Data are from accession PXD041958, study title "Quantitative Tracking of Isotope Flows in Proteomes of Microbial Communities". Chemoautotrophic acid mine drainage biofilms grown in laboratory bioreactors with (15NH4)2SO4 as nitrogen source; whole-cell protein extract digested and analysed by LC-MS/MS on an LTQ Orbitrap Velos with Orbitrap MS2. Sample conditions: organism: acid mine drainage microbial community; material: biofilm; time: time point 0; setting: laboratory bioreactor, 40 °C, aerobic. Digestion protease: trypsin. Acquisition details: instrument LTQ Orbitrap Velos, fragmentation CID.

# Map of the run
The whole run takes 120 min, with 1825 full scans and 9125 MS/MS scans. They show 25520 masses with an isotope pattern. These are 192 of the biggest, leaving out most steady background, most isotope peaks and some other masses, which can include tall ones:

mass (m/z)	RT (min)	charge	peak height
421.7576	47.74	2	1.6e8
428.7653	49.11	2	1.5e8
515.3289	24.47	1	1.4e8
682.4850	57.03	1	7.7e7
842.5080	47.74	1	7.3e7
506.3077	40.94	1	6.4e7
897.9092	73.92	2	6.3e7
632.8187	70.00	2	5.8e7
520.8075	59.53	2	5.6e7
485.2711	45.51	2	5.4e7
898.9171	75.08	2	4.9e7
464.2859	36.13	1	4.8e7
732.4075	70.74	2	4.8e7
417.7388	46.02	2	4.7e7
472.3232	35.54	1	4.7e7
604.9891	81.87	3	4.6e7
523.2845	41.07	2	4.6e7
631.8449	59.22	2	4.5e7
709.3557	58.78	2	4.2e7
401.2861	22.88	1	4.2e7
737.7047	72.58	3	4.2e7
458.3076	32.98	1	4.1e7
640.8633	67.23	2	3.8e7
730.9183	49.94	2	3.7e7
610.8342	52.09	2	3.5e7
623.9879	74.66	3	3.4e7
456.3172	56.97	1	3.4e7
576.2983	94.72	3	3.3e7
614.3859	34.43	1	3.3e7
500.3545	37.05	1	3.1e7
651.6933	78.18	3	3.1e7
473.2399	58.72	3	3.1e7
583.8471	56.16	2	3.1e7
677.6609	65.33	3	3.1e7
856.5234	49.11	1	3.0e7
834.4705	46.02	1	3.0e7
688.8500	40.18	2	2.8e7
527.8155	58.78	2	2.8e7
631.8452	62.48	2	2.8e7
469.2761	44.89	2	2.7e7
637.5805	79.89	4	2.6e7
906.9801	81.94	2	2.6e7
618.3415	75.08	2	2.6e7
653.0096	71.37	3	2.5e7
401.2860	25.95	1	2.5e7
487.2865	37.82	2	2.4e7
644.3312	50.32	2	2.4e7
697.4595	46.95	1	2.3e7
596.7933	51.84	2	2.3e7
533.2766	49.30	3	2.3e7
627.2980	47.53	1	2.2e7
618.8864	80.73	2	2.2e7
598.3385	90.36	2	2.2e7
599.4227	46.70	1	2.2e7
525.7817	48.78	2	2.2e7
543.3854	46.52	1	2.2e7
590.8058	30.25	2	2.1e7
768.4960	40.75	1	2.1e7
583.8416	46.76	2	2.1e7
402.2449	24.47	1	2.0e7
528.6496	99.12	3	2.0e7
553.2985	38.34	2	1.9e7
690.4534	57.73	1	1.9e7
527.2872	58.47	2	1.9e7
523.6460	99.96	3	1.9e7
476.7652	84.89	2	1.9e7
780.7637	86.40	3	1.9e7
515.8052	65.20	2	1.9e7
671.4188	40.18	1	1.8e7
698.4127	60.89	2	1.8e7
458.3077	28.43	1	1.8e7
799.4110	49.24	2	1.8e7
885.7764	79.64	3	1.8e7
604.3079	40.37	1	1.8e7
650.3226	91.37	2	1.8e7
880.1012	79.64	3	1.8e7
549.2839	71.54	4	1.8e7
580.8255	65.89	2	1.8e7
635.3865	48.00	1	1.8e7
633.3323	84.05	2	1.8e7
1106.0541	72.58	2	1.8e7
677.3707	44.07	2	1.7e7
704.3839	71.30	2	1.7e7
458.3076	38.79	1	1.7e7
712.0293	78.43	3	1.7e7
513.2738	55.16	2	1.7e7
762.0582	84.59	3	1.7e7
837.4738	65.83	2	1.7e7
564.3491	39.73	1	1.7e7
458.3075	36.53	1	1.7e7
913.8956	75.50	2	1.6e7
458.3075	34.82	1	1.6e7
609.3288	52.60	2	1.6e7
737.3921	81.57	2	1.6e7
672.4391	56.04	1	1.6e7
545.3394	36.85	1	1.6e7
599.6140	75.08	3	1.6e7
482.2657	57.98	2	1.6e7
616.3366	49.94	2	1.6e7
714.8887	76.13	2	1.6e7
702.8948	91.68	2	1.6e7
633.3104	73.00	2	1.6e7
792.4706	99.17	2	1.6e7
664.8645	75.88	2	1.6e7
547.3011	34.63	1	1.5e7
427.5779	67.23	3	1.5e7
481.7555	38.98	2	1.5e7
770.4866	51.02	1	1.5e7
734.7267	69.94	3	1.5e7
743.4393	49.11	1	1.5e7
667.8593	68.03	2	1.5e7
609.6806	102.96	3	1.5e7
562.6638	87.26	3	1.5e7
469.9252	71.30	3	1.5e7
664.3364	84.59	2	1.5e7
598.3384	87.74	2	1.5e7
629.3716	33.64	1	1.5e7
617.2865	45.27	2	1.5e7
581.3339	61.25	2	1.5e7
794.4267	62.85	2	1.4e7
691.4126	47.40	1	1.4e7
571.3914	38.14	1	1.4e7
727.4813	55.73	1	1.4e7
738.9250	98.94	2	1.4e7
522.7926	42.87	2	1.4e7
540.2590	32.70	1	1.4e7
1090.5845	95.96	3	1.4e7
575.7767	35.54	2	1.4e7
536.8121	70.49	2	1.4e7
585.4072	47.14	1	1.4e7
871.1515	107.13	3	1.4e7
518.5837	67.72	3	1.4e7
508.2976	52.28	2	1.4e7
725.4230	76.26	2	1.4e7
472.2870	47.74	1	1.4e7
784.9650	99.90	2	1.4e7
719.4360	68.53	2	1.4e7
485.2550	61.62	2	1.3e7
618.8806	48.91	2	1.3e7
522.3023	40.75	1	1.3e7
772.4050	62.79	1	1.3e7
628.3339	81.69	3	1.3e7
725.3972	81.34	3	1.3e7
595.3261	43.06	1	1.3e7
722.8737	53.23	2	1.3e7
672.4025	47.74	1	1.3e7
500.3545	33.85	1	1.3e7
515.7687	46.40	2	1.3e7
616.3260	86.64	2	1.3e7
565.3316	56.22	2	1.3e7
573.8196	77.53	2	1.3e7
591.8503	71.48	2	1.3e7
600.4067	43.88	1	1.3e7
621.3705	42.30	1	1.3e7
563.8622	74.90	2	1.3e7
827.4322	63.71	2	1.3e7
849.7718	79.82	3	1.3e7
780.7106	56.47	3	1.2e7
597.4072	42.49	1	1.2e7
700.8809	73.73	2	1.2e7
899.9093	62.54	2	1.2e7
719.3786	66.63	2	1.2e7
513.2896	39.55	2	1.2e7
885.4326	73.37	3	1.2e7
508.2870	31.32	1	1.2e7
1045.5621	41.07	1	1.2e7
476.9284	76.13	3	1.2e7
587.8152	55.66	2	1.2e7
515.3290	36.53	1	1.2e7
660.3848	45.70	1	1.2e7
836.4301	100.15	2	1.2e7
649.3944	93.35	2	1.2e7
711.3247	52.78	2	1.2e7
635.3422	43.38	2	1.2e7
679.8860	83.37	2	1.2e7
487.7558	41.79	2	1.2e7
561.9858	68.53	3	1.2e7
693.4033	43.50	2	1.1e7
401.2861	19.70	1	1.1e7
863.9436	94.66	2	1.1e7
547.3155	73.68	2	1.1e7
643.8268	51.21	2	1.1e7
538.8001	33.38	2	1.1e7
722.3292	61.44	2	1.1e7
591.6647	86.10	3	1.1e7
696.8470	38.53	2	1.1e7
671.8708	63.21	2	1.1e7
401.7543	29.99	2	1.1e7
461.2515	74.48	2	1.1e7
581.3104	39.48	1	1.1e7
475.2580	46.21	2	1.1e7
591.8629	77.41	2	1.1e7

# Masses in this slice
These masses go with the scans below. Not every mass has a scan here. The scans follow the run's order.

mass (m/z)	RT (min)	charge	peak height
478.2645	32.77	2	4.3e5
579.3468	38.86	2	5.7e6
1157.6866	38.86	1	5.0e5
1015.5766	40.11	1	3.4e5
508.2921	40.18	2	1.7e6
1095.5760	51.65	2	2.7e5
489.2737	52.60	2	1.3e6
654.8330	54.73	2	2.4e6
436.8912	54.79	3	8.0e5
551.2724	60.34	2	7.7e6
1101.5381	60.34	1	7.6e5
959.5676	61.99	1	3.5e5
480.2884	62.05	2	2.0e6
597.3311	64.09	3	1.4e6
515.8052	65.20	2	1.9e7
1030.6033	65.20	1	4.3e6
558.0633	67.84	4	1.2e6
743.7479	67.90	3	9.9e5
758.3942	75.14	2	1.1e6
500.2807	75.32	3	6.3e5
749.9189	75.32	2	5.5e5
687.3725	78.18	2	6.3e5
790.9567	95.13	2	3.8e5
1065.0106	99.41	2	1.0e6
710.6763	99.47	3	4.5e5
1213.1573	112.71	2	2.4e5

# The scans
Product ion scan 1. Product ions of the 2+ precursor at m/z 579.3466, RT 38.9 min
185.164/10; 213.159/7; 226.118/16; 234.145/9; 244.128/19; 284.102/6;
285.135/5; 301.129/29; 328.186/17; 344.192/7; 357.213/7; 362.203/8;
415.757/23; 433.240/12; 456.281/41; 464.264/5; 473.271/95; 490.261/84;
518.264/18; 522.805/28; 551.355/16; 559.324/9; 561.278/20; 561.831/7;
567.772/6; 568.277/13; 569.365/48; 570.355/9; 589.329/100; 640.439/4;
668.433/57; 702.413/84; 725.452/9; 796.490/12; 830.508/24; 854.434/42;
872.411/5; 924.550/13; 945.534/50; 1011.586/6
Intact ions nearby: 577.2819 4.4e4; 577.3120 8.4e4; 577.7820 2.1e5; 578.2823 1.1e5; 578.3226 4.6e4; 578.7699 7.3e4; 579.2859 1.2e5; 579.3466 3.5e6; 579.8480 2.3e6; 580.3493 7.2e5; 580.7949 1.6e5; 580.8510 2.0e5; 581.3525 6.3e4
Proposed peptide: IVDKIVGAQSK
Est. probability: 0.99
Peak labels: a2 at 185.16 | b2 at 213.16 | y2 at 234.15 | internal-DK at 244.13 | b3 at 328.19 | y3-H2O at 344.19 | internal-DKI at 357.21 | y3 at 362.20 | y8^2 at 415.76 | y4 at 433.24 | b4 at 456.28 | y9-H2O^2 at 464.26 | y9^2 at 473.27 | y5 at 490.26 | y10^2 at 522.81 | b5-H2O at 551.36 | b5 at 569.37 | y6 at 589.33 | a6 at 640.44 | b6 at 668.43 | y7 at 702.41 | b7 at 725.45 | b8 at 796.49 | y8 at 830.51 | b9 at 924.55 | y9 at 945.53 | b10 at 1011.59

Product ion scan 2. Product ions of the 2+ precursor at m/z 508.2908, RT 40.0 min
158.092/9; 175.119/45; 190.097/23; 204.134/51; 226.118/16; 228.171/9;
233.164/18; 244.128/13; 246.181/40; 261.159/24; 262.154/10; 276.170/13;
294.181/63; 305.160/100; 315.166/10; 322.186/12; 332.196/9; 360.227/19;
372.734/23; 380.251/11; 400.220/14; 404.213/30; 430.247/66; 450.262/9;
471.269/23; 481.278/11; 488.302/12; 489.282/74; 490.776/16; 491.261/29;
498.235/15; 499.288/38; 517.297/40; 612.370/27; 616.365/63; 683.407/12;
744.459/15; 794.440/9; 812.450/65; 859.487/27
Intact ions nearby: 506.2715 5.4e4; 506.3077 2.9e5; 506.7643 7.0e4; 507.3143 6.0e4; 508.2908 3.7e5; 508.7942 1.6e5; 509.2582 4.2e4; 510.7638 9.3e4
Proposed peptide: GVDKVLAEGK
Est. probability: 0.99
Peak labels: y2 at 204.13 | internal-KV at 228.17 | a3 at 244.13 | y3-H2O at 315.17 | y7^2 at 372.73 | b4 at 400.22 | y4 at 404.21 | y8^2 at 430.25 | y9-NH3^2 at 471.27 | b5-H2O at 481.28 | b5 at 499.29 | y5 at 517.30 | b6 at 612.37 | y6 at 616.37 | b7 at 683.41 | y7 at 744.46 | b8-H2O at 794.44 | b8 at 812.45 | y8 at 859.49

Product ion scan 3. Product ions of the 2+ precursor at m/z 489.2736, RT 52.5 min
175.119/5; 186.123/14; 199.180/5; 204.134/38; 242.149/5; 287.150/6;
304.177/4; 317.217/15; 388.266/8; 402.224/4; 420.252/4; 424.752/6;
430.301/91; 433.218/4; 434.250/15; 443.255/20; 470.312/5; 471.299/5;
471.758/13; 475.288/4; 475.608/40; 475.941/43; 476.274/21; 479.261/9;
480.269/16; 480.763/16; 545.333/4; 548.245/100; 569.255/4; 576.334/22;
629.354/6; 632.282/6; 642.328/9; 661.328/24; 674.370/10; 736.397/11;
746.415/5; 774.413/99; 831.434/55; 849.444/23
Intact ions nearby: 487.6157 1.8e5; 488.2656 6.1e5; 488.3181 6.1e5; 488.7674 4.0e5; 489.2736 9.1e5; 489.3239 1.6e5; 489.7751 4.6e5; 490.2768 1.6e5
Proposed peptide: FRQ[+0.9840]N[+0.9840]LLGK
Est. probability: 0.99
Peak labels: y2-H2O at 186.12 | y2 at 204.13 | b2-NH3 at 287.15 | b2 at 304.18 | y3 at 317.22 | y4 at 430.30 | b3 at 433.22 | parent-H2O^2 at 480.27 | parent-NH3^2 at 480.76 | y5 at 545.33 | b4 at 548.25 | b5 at 661.33 | y6 at 674.37 | a6 at 746.42 | b6 at 774.41 | b7 at 831.43

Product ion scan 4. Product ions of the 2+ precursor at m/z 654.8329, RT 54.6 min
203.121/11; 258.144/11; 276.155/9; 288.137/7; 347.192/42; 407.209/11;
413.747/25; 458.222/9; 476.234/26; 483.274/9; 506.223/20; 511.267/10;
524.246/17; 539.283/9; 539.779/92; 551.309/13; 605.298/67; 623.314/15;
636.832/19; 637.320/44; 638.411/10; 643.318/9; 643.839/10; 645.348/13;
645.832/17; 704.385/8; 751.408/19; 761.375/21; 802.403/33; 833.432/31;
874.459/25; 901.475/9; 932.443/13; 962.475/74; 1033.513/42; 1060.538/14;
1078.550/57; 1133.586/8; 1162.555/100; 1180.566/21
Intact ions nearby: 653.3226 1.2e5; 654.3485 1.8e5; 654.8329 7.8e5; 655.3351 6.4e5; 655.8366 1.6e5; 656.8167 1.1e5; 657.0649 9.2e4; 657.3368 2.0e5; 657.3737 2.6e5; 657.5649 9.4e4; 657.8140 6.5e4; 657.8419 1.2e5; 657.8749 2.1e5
Proposed peptide: VMGFIREEAEK
Est. probability: 0.99
Peak labels: a2 at 203.12 | y2-H2O at 258.14 | y2 at 276.16 | b3 at 288.14 | y3 at 347.19 | y4-H2O at 458.22 | y4 at 476.23 | y8^2 at 511.27 | y9^2 at 539.78 | y10^2 at 605.30 | parent-H2O^2 at 645.83 | b6 at 704.39 | y6 at 761.38 | b7 at 833.43 | y7 at 874.46 | b8 at 962.48 | b9 at 1033.51 | y9-H2O at 1060.54 | y9 at 1078.55 | b10 at 1162.56

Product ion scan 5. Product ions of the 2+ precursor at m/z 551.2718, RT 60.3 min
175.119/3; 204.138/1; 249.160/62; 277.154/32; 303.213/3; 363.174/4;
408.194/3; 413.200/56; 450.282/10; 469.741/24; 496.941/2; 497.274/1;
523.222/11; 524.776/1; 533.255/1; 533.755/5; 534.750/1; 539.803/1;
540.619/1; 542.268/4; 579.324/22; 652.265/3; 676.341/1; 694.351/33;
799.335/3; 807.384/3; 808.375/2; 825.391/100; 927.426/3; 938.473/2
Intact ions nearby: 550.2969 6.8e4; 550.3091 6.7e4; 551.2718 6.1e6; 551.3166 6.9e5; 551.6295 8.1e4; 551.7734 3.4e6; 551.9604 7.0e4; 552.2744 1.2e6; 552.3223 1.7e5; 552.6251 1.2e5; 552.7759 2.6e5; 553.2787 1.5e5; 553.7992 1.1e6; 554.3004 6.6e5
Proposed peptide: YLMDEFKR
Est. probability: 0.99
Peak labels: y1 at 175.12 | a2 at 249.16 | b2 at 277.15 | y2 at 303.21 | b3 at 408.19 | y6^2 at 413.20 | y3 at 450.28 | y7^2 at 469.74 | b4 at 523.22 | parent-H2O^2 at 542.27 | y4 at 579.32 | b5 at 652.27 | y5-H2O at 676.34 | y5 at 694.35 | b6 at 799.34 | y6-H2O at 807.38 | y6 at 825.39 | b7 at 927.43 | y7 at 938.47

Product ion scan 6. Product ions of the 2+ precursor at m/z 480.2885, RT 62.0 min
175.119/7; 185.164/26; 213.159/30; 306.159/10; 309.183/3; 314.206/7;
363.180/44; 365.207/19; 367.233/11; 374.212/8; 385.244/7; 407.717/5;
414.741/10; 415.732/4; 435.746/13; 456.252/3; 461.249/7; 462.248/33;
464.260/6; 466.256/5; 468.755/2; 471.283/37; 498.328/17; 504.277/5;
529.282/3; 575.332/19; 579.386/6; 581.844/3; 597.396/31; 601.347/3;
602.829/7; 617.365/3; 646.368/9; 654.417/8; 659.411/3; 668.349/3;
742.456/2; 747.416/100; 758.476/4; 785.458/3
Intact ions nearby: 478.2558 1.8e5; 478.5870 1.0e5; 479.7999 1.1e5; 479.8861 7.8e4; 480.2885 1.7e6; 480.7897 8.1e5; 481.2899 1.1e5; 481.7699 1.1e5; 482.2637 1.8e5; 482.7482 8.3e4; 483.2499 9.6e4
Proposed peptide: IVTALVGMR
Est. probability: 0.99
Peak labels: y1 at 175.12 | a2 at 185.16 | b2 at 213.16 | y2 at 306.16 | b3 at 314.21 | y3 at 363.18 | y7-H2O^2 at 365.21 | b4-H2O at 367.23 | y7^2 at 374.21 | b4 at 385.24 | y8-H2O^2 at 414.74 | y4 at 462.25 | parent-H2O^2 at 471.28 | b5 at 498.33 | y5 at 575.33 | b6-H2O at 579.39 | b6 at 597.40 | y6 at 646.37 | b7 at 654.42 | y7 at 747.42 | b8 at 785.46

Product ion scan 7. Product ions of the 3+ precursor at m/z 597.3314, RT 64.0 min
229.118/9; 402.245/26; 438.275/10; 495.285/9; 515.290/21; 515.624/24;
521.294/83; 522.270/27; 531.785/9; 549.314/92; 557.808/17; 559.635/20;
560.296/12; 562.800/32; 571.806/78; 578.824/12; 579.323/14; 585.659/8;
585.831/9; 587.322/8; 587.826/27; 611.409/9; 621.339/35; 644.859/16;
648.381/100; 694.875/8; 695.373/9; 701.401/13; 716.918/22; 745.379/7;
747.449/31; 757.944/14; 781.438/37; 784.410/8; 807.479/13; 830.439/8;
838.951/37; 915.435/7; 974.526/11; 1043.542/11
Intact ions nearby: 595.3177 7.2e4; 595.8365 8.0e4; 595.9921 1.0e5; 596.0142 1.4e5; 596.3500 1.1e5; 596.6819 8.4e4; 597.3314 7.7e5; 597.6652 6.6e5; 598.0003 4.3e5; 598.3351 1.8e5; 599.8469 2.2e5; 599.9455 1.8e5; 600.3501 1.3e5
Proposed peptide: IDQ[+0.9840]NSLKDKVVFINR
Est. probability: 0.95
Peak labels: b2 at 229.12 | y3 at 402.25 | y7^2 at 438.28 | y13^3 at 521.29 | b9^2 at 522.27 | y4 at 549.31 | y14^3 at 559.64 | b10-H2O^2 at 562.80 | b10^2 at 571.81 | b11^2 at 621.34 | y5 at 648.38 | b12^2 at 694.88 | b12^2 13C at 695.37 | y12^2 at 716.92 | y6 at 747.45 | y13^2 at 781.44 | y14-NH3^2 at 830.44 | y14^2 at 838.95 | b8 at 915.44 | b9 at 1043.54

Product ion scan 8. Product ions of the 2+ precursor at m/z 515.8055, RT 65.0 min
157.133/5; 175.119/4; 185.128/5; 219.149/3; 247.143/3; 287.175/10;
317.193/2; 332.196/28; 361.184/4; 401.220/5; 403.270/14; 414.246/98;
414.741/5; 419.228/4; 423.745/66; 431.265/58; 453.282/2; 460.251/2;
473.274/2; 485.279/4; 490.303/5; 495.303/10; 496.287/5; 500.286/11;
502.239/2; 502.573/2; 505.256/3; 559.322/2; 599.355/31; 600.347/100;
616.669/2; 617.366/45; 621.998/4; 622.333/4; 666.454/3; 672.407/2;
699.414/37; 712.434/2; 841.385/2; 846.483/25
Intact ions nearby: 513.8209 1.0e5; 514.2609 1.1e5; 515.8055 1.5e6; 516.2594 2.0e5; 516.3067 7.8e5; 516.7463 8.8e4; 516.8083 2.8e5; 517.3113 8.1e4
Proposed peptide: ALFVSVPAAR
Est. probability: 0.99
Peak labels: a2 at 157.13 | y1 at 175.12 | b2 at 185.13 | internal-FV-CO at 219.15 | internal-FV at 247.14 | y3 at 317.19 | b3 at 332.20 | a4 at 403.27 | y4 at 414.25 | y8-H2O^2 at 414.74 | y8^2 at 423.75 | b4 at 431.27 | y5-NH3 at 496.29 | b5-H2O at 500.29 | b6-H2O at 599.36 | y6 at 600.35 | b6 at 617.37 | y7 at 699.41 | y8 at 846.48

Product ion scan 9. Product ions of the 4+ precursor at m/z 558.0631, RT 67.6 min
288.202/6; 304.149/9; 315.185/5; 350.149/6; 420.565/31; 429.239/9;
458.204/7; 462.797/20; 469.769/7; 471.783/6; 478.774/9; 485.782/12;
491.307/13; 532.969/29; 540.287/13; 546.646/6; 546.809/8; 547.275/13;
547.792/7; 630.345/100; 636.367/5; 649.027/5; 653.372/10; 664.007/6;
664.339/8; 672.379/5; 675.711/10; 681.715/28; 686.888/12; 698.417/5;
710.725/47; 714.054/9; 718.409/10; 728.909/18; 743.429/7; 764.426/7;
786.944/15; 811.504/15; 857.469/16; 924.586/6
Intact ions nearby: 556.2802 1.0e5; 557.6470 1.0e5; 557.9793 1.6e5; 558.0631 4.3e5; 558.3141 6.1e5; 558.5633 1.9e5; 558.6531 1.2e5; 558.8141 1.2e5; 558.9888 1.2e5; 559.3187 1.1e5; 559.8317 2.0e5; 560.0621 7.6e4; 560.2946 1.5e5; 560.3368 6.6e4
Proposed peptide: VSENKVSIIPNLESETLKTK
Est. probability: 0.90
Peak labels: y11^3 at 420.57 | b8^2 at 429.24 | b9^2 at 485.78 | y11^2 at 630.35 | y18^3 at 681.72 | y12^2 at 686.89 | y19^3 at 710.73 | y13^2 at 743.43 | y14^2 at 786.94 | b8 at 857.47

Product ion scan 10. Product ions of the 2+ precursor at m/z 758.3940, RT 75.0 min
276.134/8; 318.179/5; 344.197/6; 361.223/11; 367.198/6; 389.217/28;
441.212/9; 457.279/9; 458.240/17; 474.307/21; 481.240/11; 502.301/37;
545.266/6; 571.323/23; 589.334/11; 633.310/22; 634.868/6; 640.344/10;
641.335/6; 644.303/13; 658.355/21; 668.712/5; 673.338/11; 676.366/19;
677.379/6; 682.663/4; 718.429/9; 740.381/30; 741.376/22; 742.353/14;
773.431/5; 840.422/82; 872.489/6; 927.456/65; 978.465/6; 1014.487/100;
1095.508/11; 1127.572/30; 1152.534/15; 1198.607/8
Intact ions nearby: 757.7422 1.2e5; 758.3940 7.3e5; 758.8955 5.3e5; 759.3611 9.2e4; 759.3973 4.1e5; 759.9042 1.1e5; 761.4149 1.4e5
Proposed peptide: IGFALSSPVYNGYK
Est. probability: 0.99
Peak labels: internal-GFA at 276.13 | b3 at 318.18 | a4 at 361.22 | y3 at 367.20 | b4 at 389.22 | a5 at 474.31 | y4 at 481.24 | b5 at 502.30 | b6-H2O at 571.32 | b6 at 589.33 | y5 at 644.30 | b7-H2O at 658.36 | y12^2 at 673.34 | b7 at 676.37 | y7 at 840.42 | b9 at 872.49 | y8 at 927.46 | y9 at 1014.49 | y10 at 1127.57 | y11 at 1198.61

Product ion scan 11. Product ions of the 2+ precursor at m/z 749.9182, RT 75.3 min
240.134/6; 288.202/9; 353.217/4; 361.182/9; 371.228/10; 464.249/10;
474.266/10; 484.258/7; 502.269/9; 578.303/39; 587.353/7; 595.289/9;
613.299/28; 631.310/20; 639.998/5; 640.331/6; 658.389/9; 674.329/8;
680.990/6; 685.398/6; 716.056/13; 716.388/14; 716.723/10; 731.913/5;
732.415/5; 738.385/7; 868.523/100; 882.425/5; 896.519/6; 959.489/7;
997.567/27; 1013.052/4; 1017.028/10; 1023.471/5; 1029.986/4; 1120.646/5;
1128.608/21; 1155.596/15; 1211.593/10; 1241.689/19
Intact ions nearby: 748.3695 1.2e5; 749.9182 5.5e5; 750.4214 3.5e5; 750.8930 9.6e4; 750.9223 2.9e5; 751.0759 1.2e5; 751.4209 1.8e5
Proposed peptide: EKLMEPIALIGER
Est. probability: 0.99
Peak labels: b2-H2O at 240.13 | b3-H2O at 353.22 | y3 at 361.18 | b3 at 371.23 | y4 at 474.27 | b4-H2O at 484.26 | b4 at 502.27 | y5 at 587.35 | b5-H2O at 613.30 | b5 at 631.31 | y6 at 658.39 | y12^2 at 685.40 | y8 at 868.52 | y9 at 997.57 | b10-H2O at 1120.65 | y10 at 1128.61 | y11 at 1241.69

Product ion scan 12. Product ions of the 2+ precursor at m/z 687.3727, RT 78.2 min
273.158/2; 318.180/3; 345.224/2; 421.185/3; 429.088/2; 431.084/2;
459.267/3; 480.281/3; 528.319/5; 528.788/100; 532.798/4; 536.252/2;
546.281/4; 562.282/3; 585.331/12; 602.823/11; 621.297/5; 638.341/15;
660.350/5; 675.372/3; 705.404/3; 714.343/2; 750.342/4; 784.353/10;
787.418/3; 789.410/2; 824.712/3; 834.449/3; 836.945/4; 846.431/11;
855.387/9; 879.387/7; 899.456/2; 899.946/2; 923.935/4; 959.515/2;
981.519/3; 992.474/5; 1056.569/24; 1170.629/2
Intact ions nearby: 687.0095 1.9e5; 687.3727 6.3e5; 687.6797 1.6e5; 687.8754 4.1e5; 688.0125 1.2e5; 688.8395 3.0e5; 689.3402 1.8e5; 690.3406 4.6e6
Proposed peptide: FGLPIGNLSEAAGK
Est. probability: 0.99
Peak labels: b3 at 318.18 | b5 at 528.32 | y11^2 at 528.79 | y6 at 562.28 | y7 at 675.37 | y8 at 789.41 | y9 at 846.43 | y10 at 959.52 | y11 at 1056.57

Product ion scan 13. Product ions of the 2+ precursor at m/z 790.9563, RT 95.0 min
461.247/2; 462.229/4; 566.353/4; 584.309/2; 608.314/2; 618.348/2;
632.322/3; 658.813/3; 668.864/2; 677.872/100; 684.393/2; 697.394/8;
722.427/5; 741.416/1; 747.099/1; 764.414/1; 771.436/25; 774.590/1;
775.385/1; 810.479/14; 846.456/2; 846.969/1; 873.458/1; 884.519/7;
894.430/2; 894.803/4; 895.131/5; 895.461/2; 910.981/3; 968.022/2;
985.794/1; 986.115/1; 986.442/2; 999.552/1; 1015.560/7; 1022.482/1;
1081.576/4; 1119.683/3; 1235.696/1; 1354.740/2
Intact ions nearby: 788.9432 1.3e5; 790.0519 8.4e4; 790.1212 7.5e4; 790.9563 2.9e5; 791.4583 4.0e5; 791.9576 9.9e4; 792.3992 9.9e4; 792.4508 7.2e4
Proposed peptide: IIPEIMIPLVGTER
Est. probability: 0.90
Peak labels: y4 at 462.23 | b5 at 566.35 | internal-PEIMI at 584.31 | y12-H2O^2 at 668.86 | y12^2 at 677.87 | b6 at 697.39 | y7 at 771.44 | b7 at 810.48 | y8 at 884.52 | y9 at 1015.56 | b10 at 1119.68 | y12 at 1354.74

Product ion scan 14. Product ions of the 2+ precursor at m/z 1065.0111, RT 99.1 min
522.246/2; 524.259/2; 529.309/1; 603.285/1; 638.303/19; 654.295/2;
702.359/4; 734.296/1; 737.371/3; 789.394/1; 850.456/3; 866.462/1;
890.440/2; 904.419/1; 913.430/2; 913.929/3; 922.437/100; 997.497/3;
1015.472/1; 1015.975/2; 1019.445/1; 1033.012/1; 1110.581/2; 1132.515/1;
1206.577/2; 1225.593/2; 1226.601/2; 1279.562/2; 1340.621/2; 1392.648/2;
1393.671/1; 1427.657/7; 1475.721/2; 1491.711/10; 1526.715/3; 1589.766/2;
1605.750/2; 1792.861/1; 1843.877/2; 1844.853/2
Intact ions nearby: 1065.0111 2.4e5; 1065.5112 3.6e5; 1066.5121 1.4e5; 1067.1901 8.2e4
Proposed peptide: VWPGYVSDDLM[+15.9949]LVNWYR
Est. probability: 0.99
Peak labels: y3 at 524.26 | b5 at 603.29 | y4 at 638.30 | b6 at 702.36 | y5 at 737.37 | b7 at 789.39 | y6 at 850.46 | y15-CH4SO^2 at 890.44 | b8 at 904.42 | y15-H2O^2 at 913.43 | y15-NH3^2 at 913.93 | y15^2 at 922.44 | y7 at 997.50 | y16^2 at 1015.47 | y16^2 13C at 1015.98 | b9 at 1019.45 | parent-CH4SO^2 at 1033.01 | y8 at 1110.58 | b10 at 1132.52 | y9 at 1225.59 | y9 13C at 1226.60 | b11 at 1279.56 | y10 at 1340.62 | b12 at 1392.65 | y11 at 1427.66 | b13 at 1491.71 | y12 at 1526.72 | b14 at 1605.75 | y15 at 1843.88

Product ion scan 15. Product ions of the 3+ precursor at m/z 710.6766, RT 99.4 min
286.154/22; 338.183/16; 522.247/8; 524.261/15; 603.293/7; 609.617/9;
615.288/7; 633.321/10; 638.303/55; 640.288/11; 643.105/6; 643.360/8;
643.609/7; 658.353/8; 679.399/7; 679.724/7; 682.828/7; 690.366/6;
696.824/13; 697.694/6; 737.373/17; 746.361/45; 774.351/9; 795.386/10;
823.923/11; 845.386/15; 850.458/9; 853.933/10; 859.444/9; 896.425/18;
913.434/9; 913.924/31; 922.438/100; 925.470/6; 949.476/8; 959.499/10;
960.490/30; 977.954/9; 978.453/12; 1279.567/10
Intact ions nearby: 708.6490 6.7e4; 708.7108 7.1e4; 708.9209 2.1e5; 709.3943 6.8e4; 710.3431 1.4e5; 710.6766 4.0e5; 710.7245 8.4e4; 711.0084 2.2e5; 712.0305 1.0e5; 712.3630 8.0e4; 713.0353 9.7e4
Proposed peptide: VWPGYVSDDLM[+15.9949]LVNWYR at M+1
Est. probability: 0.99
Peak labels: b2 at 286.15 | y2 at 338.18 | y3 at 524.26 | b5 at 603.29 | y4 at 638.30 | y5 at 737.37 | y6 at 850.46 | y15-H2O^2 at 913.43 | y15-NH3^2 at 913.92 | y15^2 at 922.44 | b11 at 1279.57

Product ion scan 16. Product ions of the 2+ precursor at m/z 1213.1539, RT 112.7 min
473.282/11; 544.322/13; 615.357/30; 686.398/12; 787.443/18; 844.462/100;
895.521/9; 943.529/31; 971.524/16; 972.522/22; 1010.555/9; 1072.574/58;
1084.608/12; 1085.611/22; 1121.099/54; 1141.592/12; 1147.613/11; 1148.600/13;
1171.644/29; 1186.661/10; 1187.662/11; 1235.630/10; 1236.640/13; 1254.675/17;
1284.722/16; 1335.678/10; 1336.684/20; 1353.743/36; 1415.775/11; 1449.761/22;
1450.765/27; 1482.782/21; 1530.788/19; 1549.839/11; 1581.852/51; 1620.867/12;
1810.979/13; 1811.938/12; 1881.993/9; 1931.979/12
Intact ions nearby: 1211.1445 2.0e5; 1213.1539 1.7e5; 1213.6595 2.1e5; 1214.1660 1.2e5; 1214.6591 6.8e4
Proposed peptide: IAPLVSSGGLDMLVEVGTAAAAINR
Est. probability: 0.99
Peak labels: y4 at 473.28 | y5 at 544.32 | y6 at 615.36 | y7 at 686.40 | y8 at 787.44 | y9 at 844.46 | b10 at 895.52 | y10 at 943.53 | b11 at 1010.56 | y11 at 1072.57 | y23^2 at 1121.10 | b12 at 1141.59 | y24-H2O^2 at 1147.61 | y12 at 1171.64 | b13 at 1254.68 | y13 at 1284.72 | b14 at 1353.74 | y14 at 1415.78 | b15 at 1482.78 | y15 at 1530.79 | b16 at 1581.85 | b17-H2O at 1620.87 | b19 at 1810.98 | b20 at 1881.99 | y20 at 1931.98

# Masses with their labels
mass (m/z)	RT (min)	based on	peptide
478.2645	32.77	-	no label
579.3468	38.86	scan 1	IVDKIVGAQSK
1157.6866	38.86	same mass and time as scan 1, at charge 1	IVDKIVGAQSK
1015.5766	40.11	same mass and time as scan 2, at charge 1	GVDKVLAEGK
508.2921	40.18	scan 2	GVDKVLAEGK
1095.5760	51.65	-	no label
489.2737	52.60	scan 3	FRQ[+0.9840]N[+0.9840]LLGK
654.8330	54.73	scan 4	VMGFIREEAEK
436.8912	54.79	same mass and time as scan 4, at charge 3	VMGFIREEAEK
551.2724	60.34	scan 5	YLMDEFKR
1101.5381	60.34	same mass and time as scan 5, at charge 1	YLMDEFKR
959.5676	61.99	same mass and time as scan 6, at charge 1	IVTALVGMR
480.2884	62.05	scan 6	IVTALVGMR
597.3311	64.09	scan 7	IDQ[+0.9840]NSLKDKVVFINR
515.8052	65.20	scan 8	ALFVSVPAAR
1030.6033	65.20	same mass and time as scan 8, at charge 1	ALFVSVPAAR
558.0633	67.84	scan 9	VSENKVSIIPNLESETLKTK
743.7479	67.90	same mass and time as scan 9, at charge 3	VSENKVSIIPNLESETLKTK
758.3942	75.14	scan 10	IGFALSSPVYNGYK
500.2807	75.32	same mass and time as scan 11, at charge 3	EKLMEPIALIGER
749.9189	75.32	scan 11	EKLMEPIALIGER
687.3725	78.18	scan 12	FGLPIGNLSEAAGK
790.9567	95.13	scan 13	IIPEIMIPLVGTER
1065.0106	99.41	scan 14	VWPGYVSDDLM[+15.9949]LVNWYR
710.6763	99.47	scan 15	VWPGYVSDDLM[+15.9949]LVNWYR at M+1
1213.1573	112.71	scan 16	IAPLVSSGGLDMLVEVGTAAAAINR